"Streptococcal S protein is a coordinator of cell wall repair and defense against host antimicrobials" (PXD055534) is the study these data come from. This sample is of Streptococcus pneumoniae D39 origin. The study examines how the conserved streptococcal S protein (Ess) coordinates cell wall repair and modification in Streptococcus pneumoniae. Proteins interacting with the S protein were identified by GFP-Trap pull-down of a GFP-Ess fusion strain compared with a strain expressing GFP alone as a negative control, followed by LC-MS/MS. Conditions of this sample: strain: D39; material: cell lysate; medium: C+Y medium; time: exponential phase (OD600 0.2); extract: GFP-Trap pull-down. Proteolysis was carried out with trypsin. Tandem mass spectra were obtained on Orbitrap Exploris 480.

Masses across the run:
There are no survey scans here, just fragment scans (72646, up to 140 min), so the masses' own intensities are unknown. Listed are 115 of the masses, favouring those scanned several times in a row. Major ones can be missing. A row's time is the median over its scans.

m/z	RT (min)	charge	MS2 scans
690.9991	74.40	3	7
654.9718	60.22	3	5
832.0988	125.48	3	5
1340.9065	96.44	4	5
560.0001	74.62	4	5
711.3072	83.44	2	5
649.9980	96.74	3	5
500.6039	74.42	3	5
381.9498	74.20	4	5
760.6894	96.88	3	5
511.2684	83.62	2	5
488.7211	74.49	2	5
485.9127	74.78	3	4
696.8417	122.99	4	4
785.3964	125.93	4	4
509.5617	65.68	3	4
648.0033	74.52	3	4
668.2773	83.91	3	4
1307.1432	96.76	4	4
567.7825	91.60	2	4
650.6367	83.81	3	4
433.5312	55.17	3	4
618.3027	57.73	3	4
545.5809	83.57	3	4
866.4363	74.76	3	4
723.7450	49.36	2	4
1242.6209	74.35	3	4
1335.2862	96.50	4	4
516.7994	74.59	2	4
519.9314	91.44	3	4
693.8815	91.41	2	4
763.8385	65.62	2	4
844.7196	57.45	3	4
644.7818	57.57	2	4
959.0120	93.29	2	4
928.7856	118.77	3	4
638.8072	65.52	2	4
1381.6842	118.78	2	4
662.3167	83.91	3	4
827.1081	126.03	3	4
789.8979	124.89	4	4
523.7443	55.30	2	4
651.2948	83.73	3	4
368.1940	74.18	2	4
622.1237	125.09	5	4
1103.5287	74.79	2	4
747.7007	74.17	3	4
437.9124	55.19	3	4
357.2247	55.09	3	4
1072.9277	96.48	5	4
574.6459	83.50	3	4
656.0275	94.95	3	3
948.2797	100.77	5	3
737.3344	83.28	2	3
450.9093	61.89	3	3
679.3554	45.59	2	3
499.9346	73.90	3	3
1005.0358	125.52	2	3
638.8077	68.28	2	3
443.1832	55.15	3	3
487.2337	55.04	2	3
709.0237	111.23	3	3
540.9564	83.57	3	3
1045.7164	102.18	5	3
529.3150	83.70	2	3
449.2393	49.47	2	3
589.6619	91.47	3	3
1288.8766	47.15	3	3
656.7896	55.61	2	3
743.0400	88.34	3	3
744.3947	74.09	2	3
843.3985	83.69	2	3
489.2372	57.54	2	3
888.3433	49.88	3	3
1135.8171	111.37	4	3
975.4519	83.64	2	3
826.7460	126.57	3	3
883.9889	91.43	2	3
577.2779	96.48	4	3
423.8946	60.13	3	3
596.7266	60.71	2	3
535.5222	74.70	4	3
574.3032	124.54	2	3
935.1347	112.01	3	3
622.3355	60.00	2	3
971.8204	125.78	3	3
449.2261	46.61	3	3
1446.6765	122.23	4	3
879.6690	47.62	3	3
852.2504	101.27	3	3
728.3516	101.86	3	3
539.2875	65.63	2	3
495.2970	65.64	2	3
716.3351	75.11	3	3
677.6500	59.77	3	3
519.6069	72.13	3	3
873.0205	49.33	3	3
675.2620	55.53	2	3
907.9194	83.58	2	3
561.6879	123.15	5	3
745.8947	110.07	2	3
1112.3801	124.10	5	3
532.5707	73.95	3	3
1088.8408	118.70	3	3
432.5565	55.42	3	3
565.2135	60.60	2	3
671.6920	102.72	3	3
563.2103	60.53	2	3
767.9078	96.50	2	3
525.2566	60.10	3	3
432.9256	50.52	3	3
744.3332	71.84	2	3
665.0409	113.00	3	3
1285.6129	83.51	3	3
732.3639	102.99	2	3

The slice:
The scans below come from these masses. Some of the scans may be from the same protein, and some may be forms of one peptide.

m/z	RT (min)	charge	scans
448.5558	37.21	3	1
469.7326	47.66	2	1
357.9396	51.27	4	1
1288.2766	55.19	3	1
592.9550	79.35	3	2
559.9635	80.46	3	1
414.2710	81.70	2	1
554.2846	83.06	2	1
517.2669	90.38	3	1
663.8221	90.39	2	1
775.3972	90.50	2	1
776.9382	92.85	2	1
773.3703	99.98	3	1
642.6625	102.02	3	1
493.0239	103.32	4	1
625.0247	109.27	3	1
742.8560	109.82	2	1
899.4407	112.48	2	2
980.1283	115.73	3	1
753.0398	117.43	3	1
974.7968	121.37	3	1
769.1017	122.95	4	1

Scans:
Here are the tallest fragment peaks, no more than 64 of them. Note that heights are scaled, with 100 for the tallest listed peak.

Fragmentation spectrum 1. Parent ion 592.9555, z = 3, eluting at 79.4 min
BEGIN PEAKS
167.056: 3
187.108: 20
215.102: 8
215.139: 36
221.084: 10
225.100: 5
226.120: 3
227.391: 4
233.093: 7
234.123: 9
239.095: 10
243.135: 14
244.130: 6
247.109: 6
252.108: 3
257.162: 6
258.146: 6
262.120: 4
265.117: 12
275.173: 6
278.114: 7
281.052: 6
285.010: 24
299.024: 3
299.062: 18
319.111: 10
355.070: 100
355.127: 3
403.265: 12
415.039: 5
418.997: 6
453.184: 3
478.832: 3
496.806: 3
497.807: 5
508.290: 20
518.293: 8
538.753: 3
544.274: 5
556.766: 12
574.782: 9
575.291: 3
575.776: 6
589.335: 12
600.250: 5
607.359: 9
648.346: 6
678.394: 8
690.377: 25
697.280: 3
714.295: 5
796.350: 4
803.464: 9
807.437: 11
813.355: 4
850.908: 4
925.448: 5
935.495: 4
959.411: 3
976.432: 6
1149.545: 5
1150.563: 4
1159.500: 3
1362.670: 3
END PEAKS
Shortlist: {"DVEGVNNNGAEAVGLYR": "90%"}
From: Phosphoenolpyruvate-protein phosphotransferase (ptsI, A0A0H2ZMY1)
Fragment assignments:
187.108,a2
215.102,b2
508.290,y4
607.359,y5
678.394,y6
807.437,y7
935.495,y9

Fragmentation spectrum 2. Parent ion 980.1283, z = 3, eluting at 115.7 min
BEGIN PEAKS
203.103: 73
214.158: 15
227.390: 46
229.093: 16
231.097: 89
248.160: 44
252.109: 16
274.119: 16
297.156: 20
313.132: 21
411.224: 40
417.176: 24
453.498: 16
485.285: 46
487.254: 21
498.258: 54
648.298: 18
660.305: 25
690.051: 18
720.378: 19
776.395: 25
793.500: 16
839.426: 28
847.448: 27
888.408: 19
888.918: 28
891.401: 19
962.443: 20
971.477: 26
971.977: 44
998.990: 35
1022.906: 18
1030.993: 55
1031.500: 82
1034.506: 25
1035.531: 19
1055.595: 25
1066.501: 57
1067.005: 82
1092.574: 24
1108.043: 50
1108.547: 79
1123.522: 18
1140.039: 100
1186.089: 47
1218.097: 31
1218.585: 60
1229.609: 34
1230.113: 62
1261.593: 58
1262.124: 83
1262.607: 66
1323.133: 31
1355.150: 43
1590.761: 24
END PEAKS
Shortlist: {"TEWSGVFAGLDADRYNM(ox)AVNNLSYTK": "90%"}
From: ABC transporter, substrate-binding protein (SPD_0150, A0A0H2ZR50)
Fragment assignments:
203.103,a2
231.097,b2
248.160,y2
411.224,y3
417.176,b3
498.258,y4
660.305,b6
839.426,y7
888.408,y15²⁺
998.990,y18-CH4SO²⁺
1030.993,y18²⁺
1031.500,y18²⁺ 13C
1034.506,y19-CH4SO²⁺
1066.501,y19²⁺
1067.005,y19²⁺ 13C
1092.574,y10-CH4SO
1108.043,y20-CH4SO²⁺
1108.547,y20-CH4SO²⁺ 13C
1140.039,y20²⁺
1186.089,y22-CH4SO²⁺
1218.097,y22²⁺
1229.609,y23-CH4SO²⁺
1230.113,y23-CH4SO²⁺ 13C
1261.593,y23²⁺

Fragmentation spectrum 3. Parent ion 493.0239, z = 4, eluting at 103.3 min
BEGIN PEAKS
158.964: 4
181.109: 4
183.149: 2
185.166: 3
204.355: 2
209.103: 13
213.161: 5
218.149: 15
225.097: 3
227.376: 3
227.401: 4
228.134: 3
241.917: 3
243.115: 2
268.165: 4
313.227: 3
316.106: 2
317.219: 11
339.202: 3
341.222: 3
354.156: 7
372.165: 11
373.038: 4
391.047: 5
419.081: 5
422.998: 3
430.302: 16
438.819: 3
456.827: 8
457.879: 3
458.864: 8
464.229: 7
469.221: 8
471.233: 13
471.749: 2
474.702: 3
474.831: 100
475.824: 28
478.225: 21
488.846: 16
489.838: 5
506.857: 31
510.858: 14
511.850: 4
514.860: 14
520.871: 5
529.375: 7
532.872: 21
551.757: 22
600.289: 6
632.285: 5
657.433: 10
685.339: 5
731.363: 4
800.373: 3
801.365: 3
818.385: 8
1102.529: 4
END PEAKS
Shortlist: {"HAYVPYSHFPIGAVLVAK": "99%"}
From: Cytidine deaminase (cdd-1, A0A0H2ZNY5)
Fragment assignments:
181.109,a2
209.103,b2
218.149,y2
228.134,GAV internal
268.165,PIG internal
317.219,y3
339.202,PIGA internal
354.156,b3-H2O
372.165,b3
430.302,y4
469.221,b8-H2O²⁺
471.233,b4
478.225,b8²⁺
529.375,y5
551.757,b9²⁺
600.289,b10²⁺
632.285,PYSHF internal
657.433,y7
685.339,b12²⁺
731.363,b6
800.373,b7-H2O
818.385,b7
1102.529,b9

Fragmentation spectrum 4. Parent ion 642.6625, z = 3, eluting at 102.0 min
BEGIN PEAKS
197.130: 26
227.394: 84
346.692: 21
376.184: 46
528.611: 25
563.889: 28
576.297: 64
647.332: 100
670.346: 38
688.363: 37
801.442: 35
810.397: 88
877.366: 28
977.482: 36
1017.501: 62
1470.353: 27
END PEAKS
Shortlist: {"KEISETLTDVYASLNDK": "99%"}
From: UPF0297 protein SPD_0180 (SPD_0180, Q04MP9)
Fragment assignments:
376.184,y3
576.297,y5
647.332,y6
670.346,y12²⁺
688.363,b6
801.442,b7
810.397,y7
1017.501,b9

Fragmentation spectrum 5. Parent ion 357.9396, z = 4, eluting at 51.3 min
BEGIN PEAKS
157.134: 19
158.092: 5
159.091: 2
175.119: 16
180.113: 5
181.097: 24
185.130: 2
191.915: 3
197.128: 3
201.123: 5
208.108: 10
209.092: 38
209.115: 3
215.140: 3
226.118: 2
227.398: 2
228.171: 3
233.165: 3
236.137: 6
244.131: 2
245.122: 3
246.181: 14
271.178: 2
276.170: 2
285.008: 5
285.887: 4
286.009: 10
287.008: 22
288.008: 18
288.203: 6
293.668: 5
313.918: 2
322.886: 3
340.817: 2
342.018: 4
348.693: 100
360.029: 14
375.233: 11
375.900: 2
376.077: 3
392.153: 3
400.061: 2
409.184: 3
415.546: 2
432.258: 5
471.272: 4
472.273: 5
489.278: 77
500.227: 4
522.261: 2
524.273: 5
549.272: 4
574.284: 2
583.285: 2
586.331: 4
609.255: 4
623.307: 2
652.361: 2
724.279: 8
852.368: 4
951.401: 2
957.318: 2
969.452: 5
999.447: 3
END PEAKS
Shortlist: {"AIFKDSDKYDVK": "90%"}
From: ABC transporter, substrate-binding protein (SPD_0150, A0A0H2ZR50)
Fragment assignments:
157.134,a2
185.130,b2
228.171,y2-H2O
246.181,y2
415.546,y10³⁺
524.273,y4
549.272,y9²⁺
583.285,b10-H2O²⁺
652.361,y5
969.452,y8

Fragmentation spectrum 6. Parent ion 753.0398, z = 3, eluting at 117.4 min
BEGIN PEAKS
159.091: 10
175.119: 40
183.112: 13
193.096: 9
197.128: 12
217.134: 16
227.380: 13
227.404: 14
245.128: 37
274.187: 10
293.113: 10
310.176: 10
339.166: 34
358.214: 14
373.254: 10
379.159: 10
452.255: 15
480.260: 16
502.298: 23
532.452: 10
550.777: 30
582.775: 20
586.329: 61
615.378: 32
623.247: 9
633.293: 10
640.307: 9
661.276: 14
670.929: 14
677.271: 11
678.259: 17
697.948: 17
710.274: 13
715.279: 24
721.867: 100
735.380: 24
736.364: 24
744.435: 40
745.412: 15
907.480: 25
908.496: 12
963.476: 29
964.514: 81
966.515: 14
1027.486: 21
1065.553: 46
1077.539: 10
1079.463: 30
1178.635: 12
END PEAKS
Shortlist: {"PFIYEENGELTGYEIEVVR": "99%"}
From: ABC transporter, substrate-binding protein (SPD_0150, A0A0H2ZR50)
Fragment assignments:
175.119,y1
217.134,a2
245.128,b2
274.187,y2
358.214,b3
373.254,y3
502.298,y4
615.378,y5
744.435,y6
907.480,y7
964.514,y8
1065.553,y9
1079.463,b9
1178.635,y10

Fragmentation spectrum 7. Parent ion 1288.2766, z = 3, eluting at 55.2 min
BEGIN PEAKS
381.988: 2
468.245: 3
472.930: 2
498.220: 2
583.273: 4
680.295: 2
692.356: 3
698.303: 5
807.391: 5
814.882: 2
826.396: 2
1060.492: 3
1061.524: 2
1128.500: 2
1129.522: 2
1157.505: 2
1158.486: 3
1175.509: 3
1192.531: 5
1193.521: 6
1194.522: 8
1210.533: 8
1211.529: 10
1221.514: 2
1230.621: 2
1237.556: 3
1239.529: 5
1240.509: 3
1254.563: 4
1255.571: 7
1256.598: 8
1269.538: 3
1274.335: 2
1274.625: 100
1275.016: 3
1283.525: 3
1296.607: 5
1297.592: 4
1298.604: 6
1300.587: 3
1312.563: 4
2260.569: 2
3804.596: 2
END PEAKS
Shortlist: no peptide assigned

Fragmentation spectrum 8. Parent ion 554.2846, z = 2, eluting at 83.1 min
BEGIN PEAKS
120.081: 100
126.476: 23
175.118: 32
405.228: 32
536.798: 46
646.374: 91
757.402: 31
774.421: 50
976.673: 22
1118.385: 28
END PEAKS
Shortlist: {"ADFQQIMVR": "99%"}
From: ABC transporter, substrate-binding protein (SPD_0150, A0A0H2ZR50)
Fragment assignments:
120.081,immonium F
175.118,y1
405.228,y3
646.374,y5
757.402,y6-NH3
774.421,y6

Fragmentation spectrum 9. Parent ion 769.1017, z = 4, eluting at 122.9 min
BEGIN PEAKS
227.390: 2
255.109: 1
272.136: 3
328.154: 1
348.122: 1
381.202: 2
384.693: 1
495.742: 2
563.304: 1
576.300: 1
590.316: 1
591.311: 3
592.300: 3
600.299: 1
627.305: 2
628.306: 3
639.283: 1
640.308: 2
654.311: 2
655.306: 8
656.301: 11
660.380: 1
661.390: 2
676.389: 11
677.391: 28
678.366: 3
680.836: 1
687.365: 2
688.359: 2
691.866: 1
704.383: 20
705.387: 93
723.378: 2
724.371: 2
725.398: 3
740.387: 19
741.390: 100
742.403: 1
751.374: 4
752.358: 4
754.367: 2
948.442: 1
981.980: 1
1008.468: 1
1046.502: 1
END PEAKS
Shortlist: {"TMDIGGDKELPYFDMPHEM(ox)NPFLGFR": "50%", "TMDIGGDKELPYFDM(ox)PHEMNPFLGFR": "5%"}
From: Phosphoenolpyruvate-protein phosphotransferase (ptsI, A0A0H2ZMY1), if the peptide is right
Fragment assignments for the leading candidate:
348.122,b3
680.836,y11²⁺

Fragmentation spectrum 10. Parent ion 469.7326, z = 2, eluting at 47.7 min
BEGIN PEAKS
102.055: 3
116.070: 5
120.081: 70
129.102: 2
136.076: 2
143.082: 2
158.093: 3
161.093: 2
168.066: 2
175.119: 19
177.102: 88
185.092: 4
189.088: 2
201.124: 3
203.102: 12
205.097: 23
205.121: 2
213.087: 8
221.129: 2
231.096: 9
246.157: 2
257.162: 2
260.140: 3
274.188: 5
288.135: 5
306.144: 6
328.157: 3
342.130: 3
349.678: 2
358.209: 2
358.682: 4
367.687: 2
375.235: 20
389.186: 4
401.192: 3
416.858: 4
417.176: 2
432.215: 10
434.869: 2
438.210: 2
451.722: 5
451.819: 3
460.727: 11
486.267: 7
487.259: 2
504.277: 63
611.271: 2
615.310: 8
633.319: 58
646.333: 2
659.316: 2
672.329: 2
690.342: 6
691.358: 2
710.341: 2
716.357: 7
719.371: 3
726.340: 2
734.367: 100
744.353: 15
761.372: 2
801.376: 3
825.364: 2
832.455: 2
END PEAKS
Shortlist: {"GFTEETVR": "99%"}
From: UPF0297 protein SPD_0180 (SPD_0180, Q04MP9)
Fragment assignments:
102.055,immonium E
120.081,immonium F
158.093,y1-NH3
175.119,y1
177.102,a2
201.124,TV internal
203.102,TE-CO internal
205.097,b2
213.087,TE-H2O internal
231.096,TE internal
257.162,y2-NH3
274.188,y2
288.135,b3-H2O
306.144,b3
358.209,y3-NH3
358.682,y6-H2O²⁺
367.687,y6²⁺
375.235,y3
417.176,b4-H2O
432.215,y7-H2O²⁺
460.727,precursor-H2O²⁺
486.267,y4-H2O
504.277,y4
615.310,y5-H2O
633.319,y5
716.357,y6-H2O
734.367,y6

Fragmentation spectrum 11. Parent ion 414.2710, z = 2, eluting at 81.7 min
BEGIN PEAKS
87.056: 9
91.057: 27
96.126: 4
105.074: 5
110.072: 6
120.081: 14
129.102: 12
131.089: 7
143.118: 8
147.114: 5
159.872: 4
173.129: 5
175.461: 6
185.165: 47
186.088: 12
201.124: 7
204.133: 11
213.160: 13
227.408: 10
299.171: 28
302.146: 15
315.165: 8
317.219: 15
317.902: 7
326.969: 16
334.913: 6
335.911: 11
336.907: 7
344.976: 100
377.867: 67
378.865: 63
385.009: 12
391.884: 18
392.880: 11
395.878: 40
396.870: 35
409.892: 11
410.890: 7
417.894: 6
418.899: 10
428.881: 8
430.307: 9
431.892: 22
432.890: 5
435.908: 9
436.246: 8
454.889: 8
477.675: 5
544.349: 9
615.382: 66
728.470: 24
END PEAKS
Shortlist: {"VLANLLGK": "99%"}
From: Phosphoenolpyruvate-protein phosphotransferase (ptsI, A0A0H2ZMY1)
Fragment assignments:
87.056,immonium N
129.102,y1-H2O
147.114,y1
185.165,a2
204.133,y2
213.160,b2
299.171,LAN internal
317.219,y3
430.307,y4
544.349,y5
615.382,y6
728.470,y7

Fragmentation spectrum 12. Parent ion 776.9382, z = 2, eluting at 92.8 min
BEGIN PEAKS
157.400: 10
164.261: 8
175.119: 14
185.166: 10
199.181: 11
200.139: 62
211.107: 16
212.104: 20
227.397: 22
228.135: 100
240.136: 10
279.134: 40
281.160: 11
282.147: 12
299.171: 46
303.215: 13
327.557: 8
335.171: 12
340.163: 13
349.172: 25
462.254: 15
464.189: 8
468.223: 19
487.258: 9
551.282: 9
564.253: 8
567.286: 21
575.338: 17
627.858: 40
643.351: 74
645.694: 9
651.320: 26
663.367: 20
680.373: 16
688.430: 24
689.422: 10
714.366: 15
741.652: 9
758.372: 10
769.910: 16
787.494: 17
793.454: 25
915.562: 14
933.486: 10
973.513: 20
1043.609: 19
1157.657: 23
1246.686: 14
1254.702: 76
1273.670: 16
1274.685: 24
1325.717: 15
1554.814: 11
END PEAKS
Shortlist: {"NLAPNQQVLILSDK": "35%", "NLAPNQQVILLSDK": "30%", "NLAPNQQVLLLSDK": "30%"}
From: Penicillin-binding protein 2x (pbpX, P14677)
Fragment assignments for the leading candidate:
200.139,a2
211.107,b2-NH3
212.104,PN internal
228.135,b2
281.160,b3-H2O
282.147,b3-NH3
299.171,b3
340.163,PNQ internal
349.172,y3
462.254,y4
468.223,PNQQ internal
567.286,PNQQV internal
575.338,y5
627.858,y11²⁺
663.367,y12²⁺
680.373,PNQQVL internal
688.430,y6
787.494,y7
915.562,y8
1043.609,y9
1157.657,y10
1254.702,y11
1325.717,y12

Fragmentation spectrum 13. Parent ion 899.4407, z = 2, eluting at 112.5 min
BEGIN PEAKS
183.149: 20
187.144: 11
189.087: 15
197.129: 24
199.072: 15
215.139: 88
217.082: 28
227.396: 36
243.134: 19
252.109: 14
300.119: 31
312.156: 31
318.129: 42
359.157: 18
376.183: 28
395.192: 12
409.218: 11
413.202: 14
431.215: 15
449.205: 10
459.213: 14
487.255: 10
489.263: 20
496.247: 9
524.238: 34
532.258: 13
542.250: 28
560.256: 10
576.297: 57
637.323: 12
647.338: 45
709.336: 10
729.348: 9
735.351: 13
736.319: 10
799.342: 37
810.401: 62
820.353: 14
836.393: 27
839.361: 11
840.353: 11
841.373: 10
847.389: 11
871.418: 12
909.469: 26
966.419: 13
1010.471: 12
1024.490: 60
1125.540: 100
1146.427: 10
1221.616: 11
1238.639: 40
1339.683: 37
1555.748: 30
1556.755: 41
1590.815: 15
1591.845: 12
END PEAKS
Compared with scan 4, the neutral mass is about 128.10 Da lighter. Shared peaks include that scan's y3, y5, y6 and y7. Moved by the same mass: that scan's b6 to 560.256 (b5 here).
Shortlist: {"EISETLTDVYASLNDK": "99%"}
From: UPF0297 protein SPD_0180 (SPD_0180, Q04MP9)
Fragment assignments:
189.087,SE-CO internal
199.072,SE-H2O internal
215.139,a2
217.082,SE internal
243.134,b2
300.119,SET-H2O internal
312.156,b3-H2O
318.129,SET internal
359.157,y3-NH3
376.183,y3
431.215,a4
449.205,DVYA internal
459.213,b4
489.263,y4
532.258,a5
542.250,b5-H2O
560.256,b5
576.297,y5
647.338,y6
810.401,y7
871.418,b8-H2O
909.469,y8
1024.490,y9
1125.540,y10
1221.616,y11-NH3
1238.639,y11
1339.683,y12
1555.748,y14
1556.755,y14 13C

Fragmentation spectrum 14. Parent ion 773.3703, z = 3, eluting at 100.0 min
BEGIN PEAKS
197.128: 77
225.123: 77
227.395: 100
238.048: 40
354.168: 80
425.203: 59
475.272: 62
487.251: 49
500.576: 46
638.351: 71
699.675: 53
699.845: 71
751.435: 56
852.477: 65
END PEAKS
Shortlist: {"(pyro)-QLEAYNAEHTDNPTILNYTK": "90%"}
From: ABC transporter, substrate-binding protein (SPD_0150, A0A0H2ZR50)
Fragment assignments:
197.128,a2
225.123,b2
354.168,b3
425.203,b4
475.272,y8²⁺
638.351,y5
751.435,y6
852.477,y7

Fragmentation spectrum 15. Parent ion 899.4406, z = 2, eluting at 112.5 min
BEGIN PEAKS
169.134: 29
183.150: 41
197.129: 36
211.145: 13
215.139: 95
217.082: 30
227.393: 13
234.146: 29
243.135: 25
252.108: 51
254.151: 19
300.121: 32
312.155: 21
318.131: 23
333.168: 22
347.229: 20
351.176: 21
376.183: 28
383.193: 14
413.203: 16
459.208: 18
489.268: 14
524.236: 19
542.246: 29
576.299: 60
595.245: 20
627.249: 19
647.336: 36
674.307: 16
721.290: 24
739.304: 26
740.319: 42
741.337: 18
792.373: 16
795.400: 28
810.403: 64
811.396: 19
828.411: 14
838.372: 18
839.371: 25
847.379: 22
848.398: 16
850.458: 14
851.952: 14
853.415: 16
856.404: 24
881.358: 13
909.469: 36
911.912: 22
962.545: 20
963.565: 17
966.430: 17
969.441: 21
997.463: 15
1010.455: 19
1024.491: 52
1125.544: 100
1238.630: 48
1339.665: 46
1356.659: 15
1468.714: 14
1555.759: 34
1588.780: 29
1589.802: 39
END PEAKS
Same precursor as scan 13 and at about the same time. The peaks in common include scan 13's y6, y7, y8, y9, y10, y11, y12 and y14.
Shortlist: {"EISETLTDVYASLNDK": "99%"}
From: UPF0297 protein SPD_0180 (SPD_0180, Q04MP9)
Fragment assignments:
215.139,a2
217.082,SE internal
243.135,b2
300.121,SET-H2O internal
312.155,b3-H2O
318.131,SET internal
376.183,y3
459.208,b4
489.268,y4
542.246,b5-H2O
576.299,y5
647.336,y6
810.403,y7
909.469,y8
1024.491,y9
1125.544,y10
1238.630,y11
1339.665,y12
1468.714,y13
1555.759,y14

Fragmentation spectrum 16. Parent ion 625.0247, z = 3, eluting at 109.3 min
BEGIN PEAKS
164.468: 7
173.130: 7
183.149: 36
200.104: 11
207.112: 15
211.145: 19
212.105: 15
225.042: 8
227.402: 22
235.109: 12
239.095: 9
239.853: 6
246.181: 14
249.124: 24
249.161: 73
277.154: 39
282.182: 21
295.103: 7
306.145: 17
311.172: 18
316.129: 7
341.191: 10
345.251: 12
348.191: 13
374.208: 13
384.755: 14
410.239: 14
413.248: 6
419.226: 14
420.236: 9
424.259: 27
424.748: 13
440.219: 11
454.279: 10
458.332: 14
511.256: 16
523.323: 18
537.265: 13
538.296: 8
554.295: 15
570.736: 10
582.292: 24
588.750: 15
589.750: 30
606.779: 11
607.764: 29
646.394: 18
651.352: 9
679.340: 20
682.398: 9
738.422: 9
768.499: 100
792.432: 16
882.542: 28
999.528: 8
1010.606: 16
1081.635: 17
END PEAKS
Shortlist: {"YLYAAPIAQNPNVLVVK": "99%"}
From: ABC transporter, substrate-binding protein (SPD_0150, A0A0H2ZR50)
Fragment assignments:
173.130,y3²⁺
183.149,PI-CO internal
200.104,AQ internal
207.112,YA-CO internal
211.145,PI internal
212.105,NP internal
235.109,YA internal
246.181,y2
249.161,a2
277.154,b2
282.182,API internal
306.145,YAA internal
311.172,PNV internal
345.251,y3
348.191,LYA internal
384.755,y7²⁺
410.239,PIAQ internal
424.259,PNVL internal
440.219,b3
458.332,y4
511.256,b4
523.323,PNVLV internal
554.295,a5
582.292,b5
646.394,y12²⁺
651.352,a6
679.340,b6
768.499,y7
792.432,b7
882.542,y8
1010.606,y9
1081.635,y10

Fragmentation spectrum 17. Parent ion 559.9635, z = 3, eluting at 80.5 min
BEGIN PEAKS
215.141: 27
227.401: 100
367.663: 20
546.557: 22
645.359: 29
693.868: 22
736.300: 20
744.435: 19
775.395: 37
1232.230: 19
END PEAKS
Shortlist: {"KYERDEIVEELVR": "90%"}
From: UPF0297 protein SPD_0180 (SPD_0180, Q04MP9)
Fragment assignments:
645.359,y5
693.868,y11²⁺
744.435,y6
775.395,y12²⁺

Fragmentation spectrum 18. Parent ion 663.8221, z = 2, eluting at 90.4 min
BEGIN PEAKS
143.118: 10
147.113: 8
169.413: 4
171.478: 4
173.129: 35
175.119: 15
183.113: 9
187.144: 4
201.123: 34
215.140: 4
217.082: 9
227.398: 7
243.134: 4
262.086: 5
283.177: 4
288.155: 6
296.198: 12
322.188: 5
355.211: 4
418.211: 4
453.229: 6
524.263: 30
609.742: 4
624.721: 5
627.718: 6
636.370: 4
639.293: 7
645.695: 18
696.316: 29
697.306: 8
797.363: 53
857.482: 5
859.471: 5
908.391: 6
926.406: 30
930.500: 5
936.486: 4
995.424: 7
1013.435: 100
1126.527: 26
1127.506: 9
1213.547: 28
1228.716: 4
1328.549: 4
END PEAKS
Shortlist: {"ISISETGDAMFR": "99%"}
From: Phosphoenolpyruvate-protein phosphotransferase (ptsI, A0A0H2ZMY1)
Fragment assignments:
173.129,a2
175.119,y1
183.113,b2-H2O
201.123,b2
217.082,SE internal
288.155,SIS internal
296.198,b3-H2O
322.188,y2
453.229,y3
524.263,y4
639.293,y5
696.316,y6
797.363,y7
908.391,y8-H2O
926.406,y8
995.424,y9-H2O
1013.435,y9
1126.527,y10
1213.547,y11

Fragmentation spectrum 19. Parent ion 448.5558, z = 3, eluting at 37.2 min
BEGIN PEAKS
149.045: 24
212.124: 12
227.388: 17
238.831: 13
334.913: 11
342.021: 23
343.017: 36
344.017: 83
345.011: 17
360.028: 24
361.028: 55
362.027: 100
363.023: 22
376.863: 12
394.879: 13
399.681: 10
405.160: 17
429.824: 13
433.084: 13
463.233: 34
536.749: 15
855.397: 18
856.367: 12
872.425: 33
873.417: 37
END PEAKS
Shortlist: unidentified

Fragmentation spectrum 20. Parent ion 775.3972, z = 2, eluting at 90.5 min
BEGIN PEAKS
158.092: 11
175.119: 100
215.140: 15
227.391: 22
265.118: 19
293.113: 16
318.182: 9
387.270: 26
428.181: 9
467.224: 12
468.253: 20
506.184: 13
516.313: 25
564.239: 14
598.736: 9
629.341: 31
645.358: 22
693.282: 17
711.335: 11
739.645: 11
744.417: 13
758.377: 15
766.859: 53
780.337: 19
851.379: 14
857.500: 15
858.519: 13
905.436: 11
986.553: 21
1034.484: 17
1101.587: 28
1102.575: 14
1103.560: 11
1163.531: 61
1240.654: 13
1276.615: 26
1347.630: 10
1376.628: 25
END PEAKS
Shortlist: {"YERDEIVEELVR": "99%"}
From: UPF0297 protein SPD_0180 (SPD_0180, Q04MP9)
Fragment assignments:
158.092,y1-NH3
175.119,y1
265.118,a2
293.113,b2
387.270,y3
516.313,y4
564.239,b4
629.341,y10²⁺
645.358,y5
693.282,b5
744.417,y6
857.500,y7
905.436,b7
986.553,y8
1034.484,b8
1101.587,y9
1163.531,b9
1240.654,y10-NH3
1276.615,b10

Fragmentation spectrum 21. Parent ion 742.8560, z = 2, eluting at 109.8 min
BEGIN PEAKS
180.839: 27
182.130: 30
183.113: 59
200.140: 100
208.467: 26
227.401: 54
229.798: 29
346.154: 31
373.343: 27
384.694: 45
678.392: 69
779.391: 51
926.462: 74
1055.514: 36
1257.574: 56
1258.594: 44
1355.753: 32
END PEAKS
Shortlist: {"QVMAEFFEQDLK": "90%"}
From: Cytidine deaminase (cdd-1, A0A0H2ZNY5)
Fragment assignments:
200.140,a2
779.391,y6
926.462,y7
1055.514,y8
1257.574,y10

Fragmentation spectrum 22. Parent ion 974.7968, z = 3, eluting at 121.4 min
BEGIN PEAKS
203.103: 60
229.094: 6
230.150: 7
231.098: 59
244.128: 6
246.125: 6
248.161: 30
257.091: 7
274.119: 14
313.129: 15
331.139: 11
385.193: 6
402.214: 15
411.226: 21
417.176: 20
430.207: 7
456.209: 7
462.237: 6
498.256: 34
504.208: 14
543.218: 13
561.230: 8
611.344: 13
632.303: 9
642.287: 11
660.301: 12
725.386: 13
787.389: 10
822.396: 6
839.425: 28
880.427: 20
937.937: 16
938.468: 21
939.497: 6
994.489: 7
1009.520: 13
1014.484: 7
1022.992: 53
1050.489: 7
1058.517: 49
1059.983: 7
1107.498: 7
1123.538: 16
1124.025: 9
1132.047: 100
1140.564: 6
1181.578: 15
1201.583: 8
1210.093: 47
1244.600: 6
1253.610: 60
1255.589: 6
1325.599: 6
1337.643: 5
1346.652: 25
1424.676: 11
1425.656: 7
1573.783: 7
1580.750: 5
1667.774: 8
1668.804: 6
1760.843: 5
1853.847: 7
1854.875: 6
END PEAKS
Compared with scan 2, the neutral mass is about 15.99 Da lighter. Shared peaks include scan 2's b2, b3, b6, y2, y3, y4 and y7. Shifted by that mass, divided by the ion's charge: that scan's y15²⁺ to 880.427, y18²⁺ to 1022.992, y19²⁺ to 1058.517, y20²⁺ to 1132.047, y22²⁺ to 1210.093.
Shortlist: {"TEWSGVFAGLDADRYNMAVNNLSYTK": "99%"}
From: ABC transporter, substrate-binding protein (SPD_0150, A0A0H2ZR50)
Fragment assignments:
203.103,a2
229.094,NN internal
230.150,y2-H2O
231.098,b2
244.128,SGV internal
246.125,WS-CO internal
248.161,y2
274.119,WS internal
313.129,WSG-H2O internal
331.139,WSG internal
411.226,y3
417.176,b3
430.207,WSGV internal
498.256,y4
504.208,b4
543.218,b5-H2O
561.230,b5
611.344,y5
632.303,a6
642.287,b6-H2O
660.301,b6
725.386,y6
787.389,y13²⁺
822.396,y7-NH3
839.425,y7
880.427,y15²⁺
937.937,y16²⁺
994.489,y17²⁺
1009.520,y9
1014.484,y18-NH3²⁺
1022.992,y18²⁺
1058.517,y19²⁺
1123.538,y10-NH3
1132.047,y20²⁺
1140.564,y10
1181.578,y21²⁺
1201.583,y22-NH3²⁺
1210.093,y22²⁺
1244.600,y23-H2O²⁺
1253.610,y23²⁺
1337.643,y24-H2O²⁺
1346.652,y24²⁺
1573.783,y13

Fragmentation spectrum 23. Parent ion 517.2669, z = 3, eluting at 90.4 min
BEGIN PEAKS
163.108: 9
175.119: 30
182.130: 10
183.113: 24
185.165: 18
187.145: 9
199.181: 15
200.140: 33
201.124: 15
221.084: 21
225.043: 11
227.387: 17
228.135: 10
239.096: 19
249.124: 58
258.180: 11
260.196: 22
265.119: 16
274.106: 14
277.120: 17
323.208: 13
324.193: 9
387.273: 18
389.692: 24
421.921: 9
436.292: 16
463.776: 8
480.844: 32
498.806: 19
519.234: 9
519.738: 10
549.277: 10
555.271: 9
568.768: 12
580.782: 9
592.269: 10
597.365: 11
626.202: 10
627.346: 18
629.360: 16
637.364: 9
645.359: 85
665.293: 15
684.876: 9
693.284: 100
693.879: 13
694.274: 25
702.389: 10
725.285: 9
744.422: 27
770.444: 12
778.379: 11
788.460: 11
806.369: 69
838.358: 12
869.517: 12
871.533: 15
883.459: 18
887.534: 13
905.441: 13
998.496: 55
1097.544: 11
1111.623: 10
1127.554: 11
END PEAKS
Same neutral mass as scan 20, at another charge and at about the same time. Shared peaks include scan 20's b5, b7, y1, y3, y5 and y6.
Shortlist: {"YERDEIVEELVR": "99%"}
From: UPF0297 protein SPD_0180 (SPD_0180, Q04MP9)
Fragment assignments:
175.119,y1
265.119,a2
274.106,b4-NH3²⁺
387.273,y3
627.346,y5-H2O
645.359,y5
665.293,a5
693.284,b5
693.879,y11²⁺
744.422,y6
778.379,a6
806.369,b6
905.441,b7

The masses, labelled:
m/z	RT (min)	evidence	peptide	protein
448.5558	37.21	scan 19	unlabelled	-
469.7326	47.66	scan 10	GFTEETVR	SPD_0180
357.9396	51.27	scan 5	AIFKDSDKYDVK	ABC transporter, substrate-binding protein (A0A0H2ZR50)
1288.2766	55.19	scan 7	unlabelled	-
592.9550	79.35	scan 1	DVEGVNNNGAEAVGLYR	ptsI
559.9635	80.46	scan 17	KYERDEIVEELVR	SPD_0180
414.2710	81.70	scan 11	VLANLLGK	ptsI
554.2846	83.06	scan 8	ADFQQIMVR	ABC transporter, substrate-binding protein (A0A0H2ZR50)
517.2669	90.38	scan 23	YERDEIVEELVR	SPD_0180
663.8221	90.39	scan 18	ISISETGDAMFR	ptsI
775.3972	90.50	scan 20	YERDEIVEELVR	SPD_0180
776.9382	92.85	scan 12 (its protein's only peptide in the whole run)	NLAPNQQVLILSDK (I or L uncertain)	pbpX (rests on one peptide)
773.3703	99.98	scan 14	(pyro)-QLEAYNAEHTDNPTILNYTK	ABC transporter, substrate-binding protein (A0A0H2ZR50)
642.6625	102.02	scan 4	KEISETLTDVYASLNDK	SPD_0180
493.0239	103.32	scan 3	HAYVPYSHFPIGAVLVAK	cdd-1
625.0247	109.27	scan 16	YLYAAPIAQNPNVLVVK	ABC transporter, substrate-binding protein (A0A0H2ZR50)
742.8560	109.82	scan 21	QVMAEFFEQDLK	cdd-1
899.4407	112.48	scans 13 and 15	EISETLTDVYASLNDK	SPD_0180
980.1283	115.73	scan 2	TEWSGVFAGLDADRYNM(ox)AVNNLSYTK	ABC transporter, substrate-binding protein (A0A0H2ZR50)
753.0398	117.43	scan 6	PFIYEENGELTGYEIEVVR	ABC transporter, substrate-binding protein (A0A0H2ZR50)
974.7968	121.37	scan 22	TEWSGVFAGLDADRYNMAVNNLSYTK	ABC transporter, substrate-binding protein (A0A0H2ZR50)
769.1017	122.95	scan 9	TMDIGGDKELPYFDMPHEM(ox)NPFLGFR (uncertain)	ptsI, if the peptide is right

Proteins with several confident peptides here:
- Scans 1, 11 and 18: 3 peptides of Phosphoenolpyruvate-protein phosphotransferase (ptsI, A0A0H2ZMY1). These scans cover residues 139-146, 282-298 and 364-375 of its 577 residues. Scan 9 may belong here too.
- Scans 2, 5, 6, 8, 14, 16 and 22: 6 peptides of ABC transporter, substrate-binding protein (SPD_0150, A0A0H2ZR50). These scans cover residues 50-80, 84-109, 115-131 and 159-187 of its 276 residues.
- Scans 3 and 21: 2 peptides of Cytidine deaminase (cdd-1, A0A0H2ZNY5). These scans cover residues 16-33 and 91-102 of its 129 residues.
- Scans 4, 10, 13, 15, 17, 20 and 23: 5 peptides of UPF0297 protein SPD_0180 (SPD_0180, Q04MP9). These scans cover residues 2-9, 18-34 and 66-78 of its 88 residues.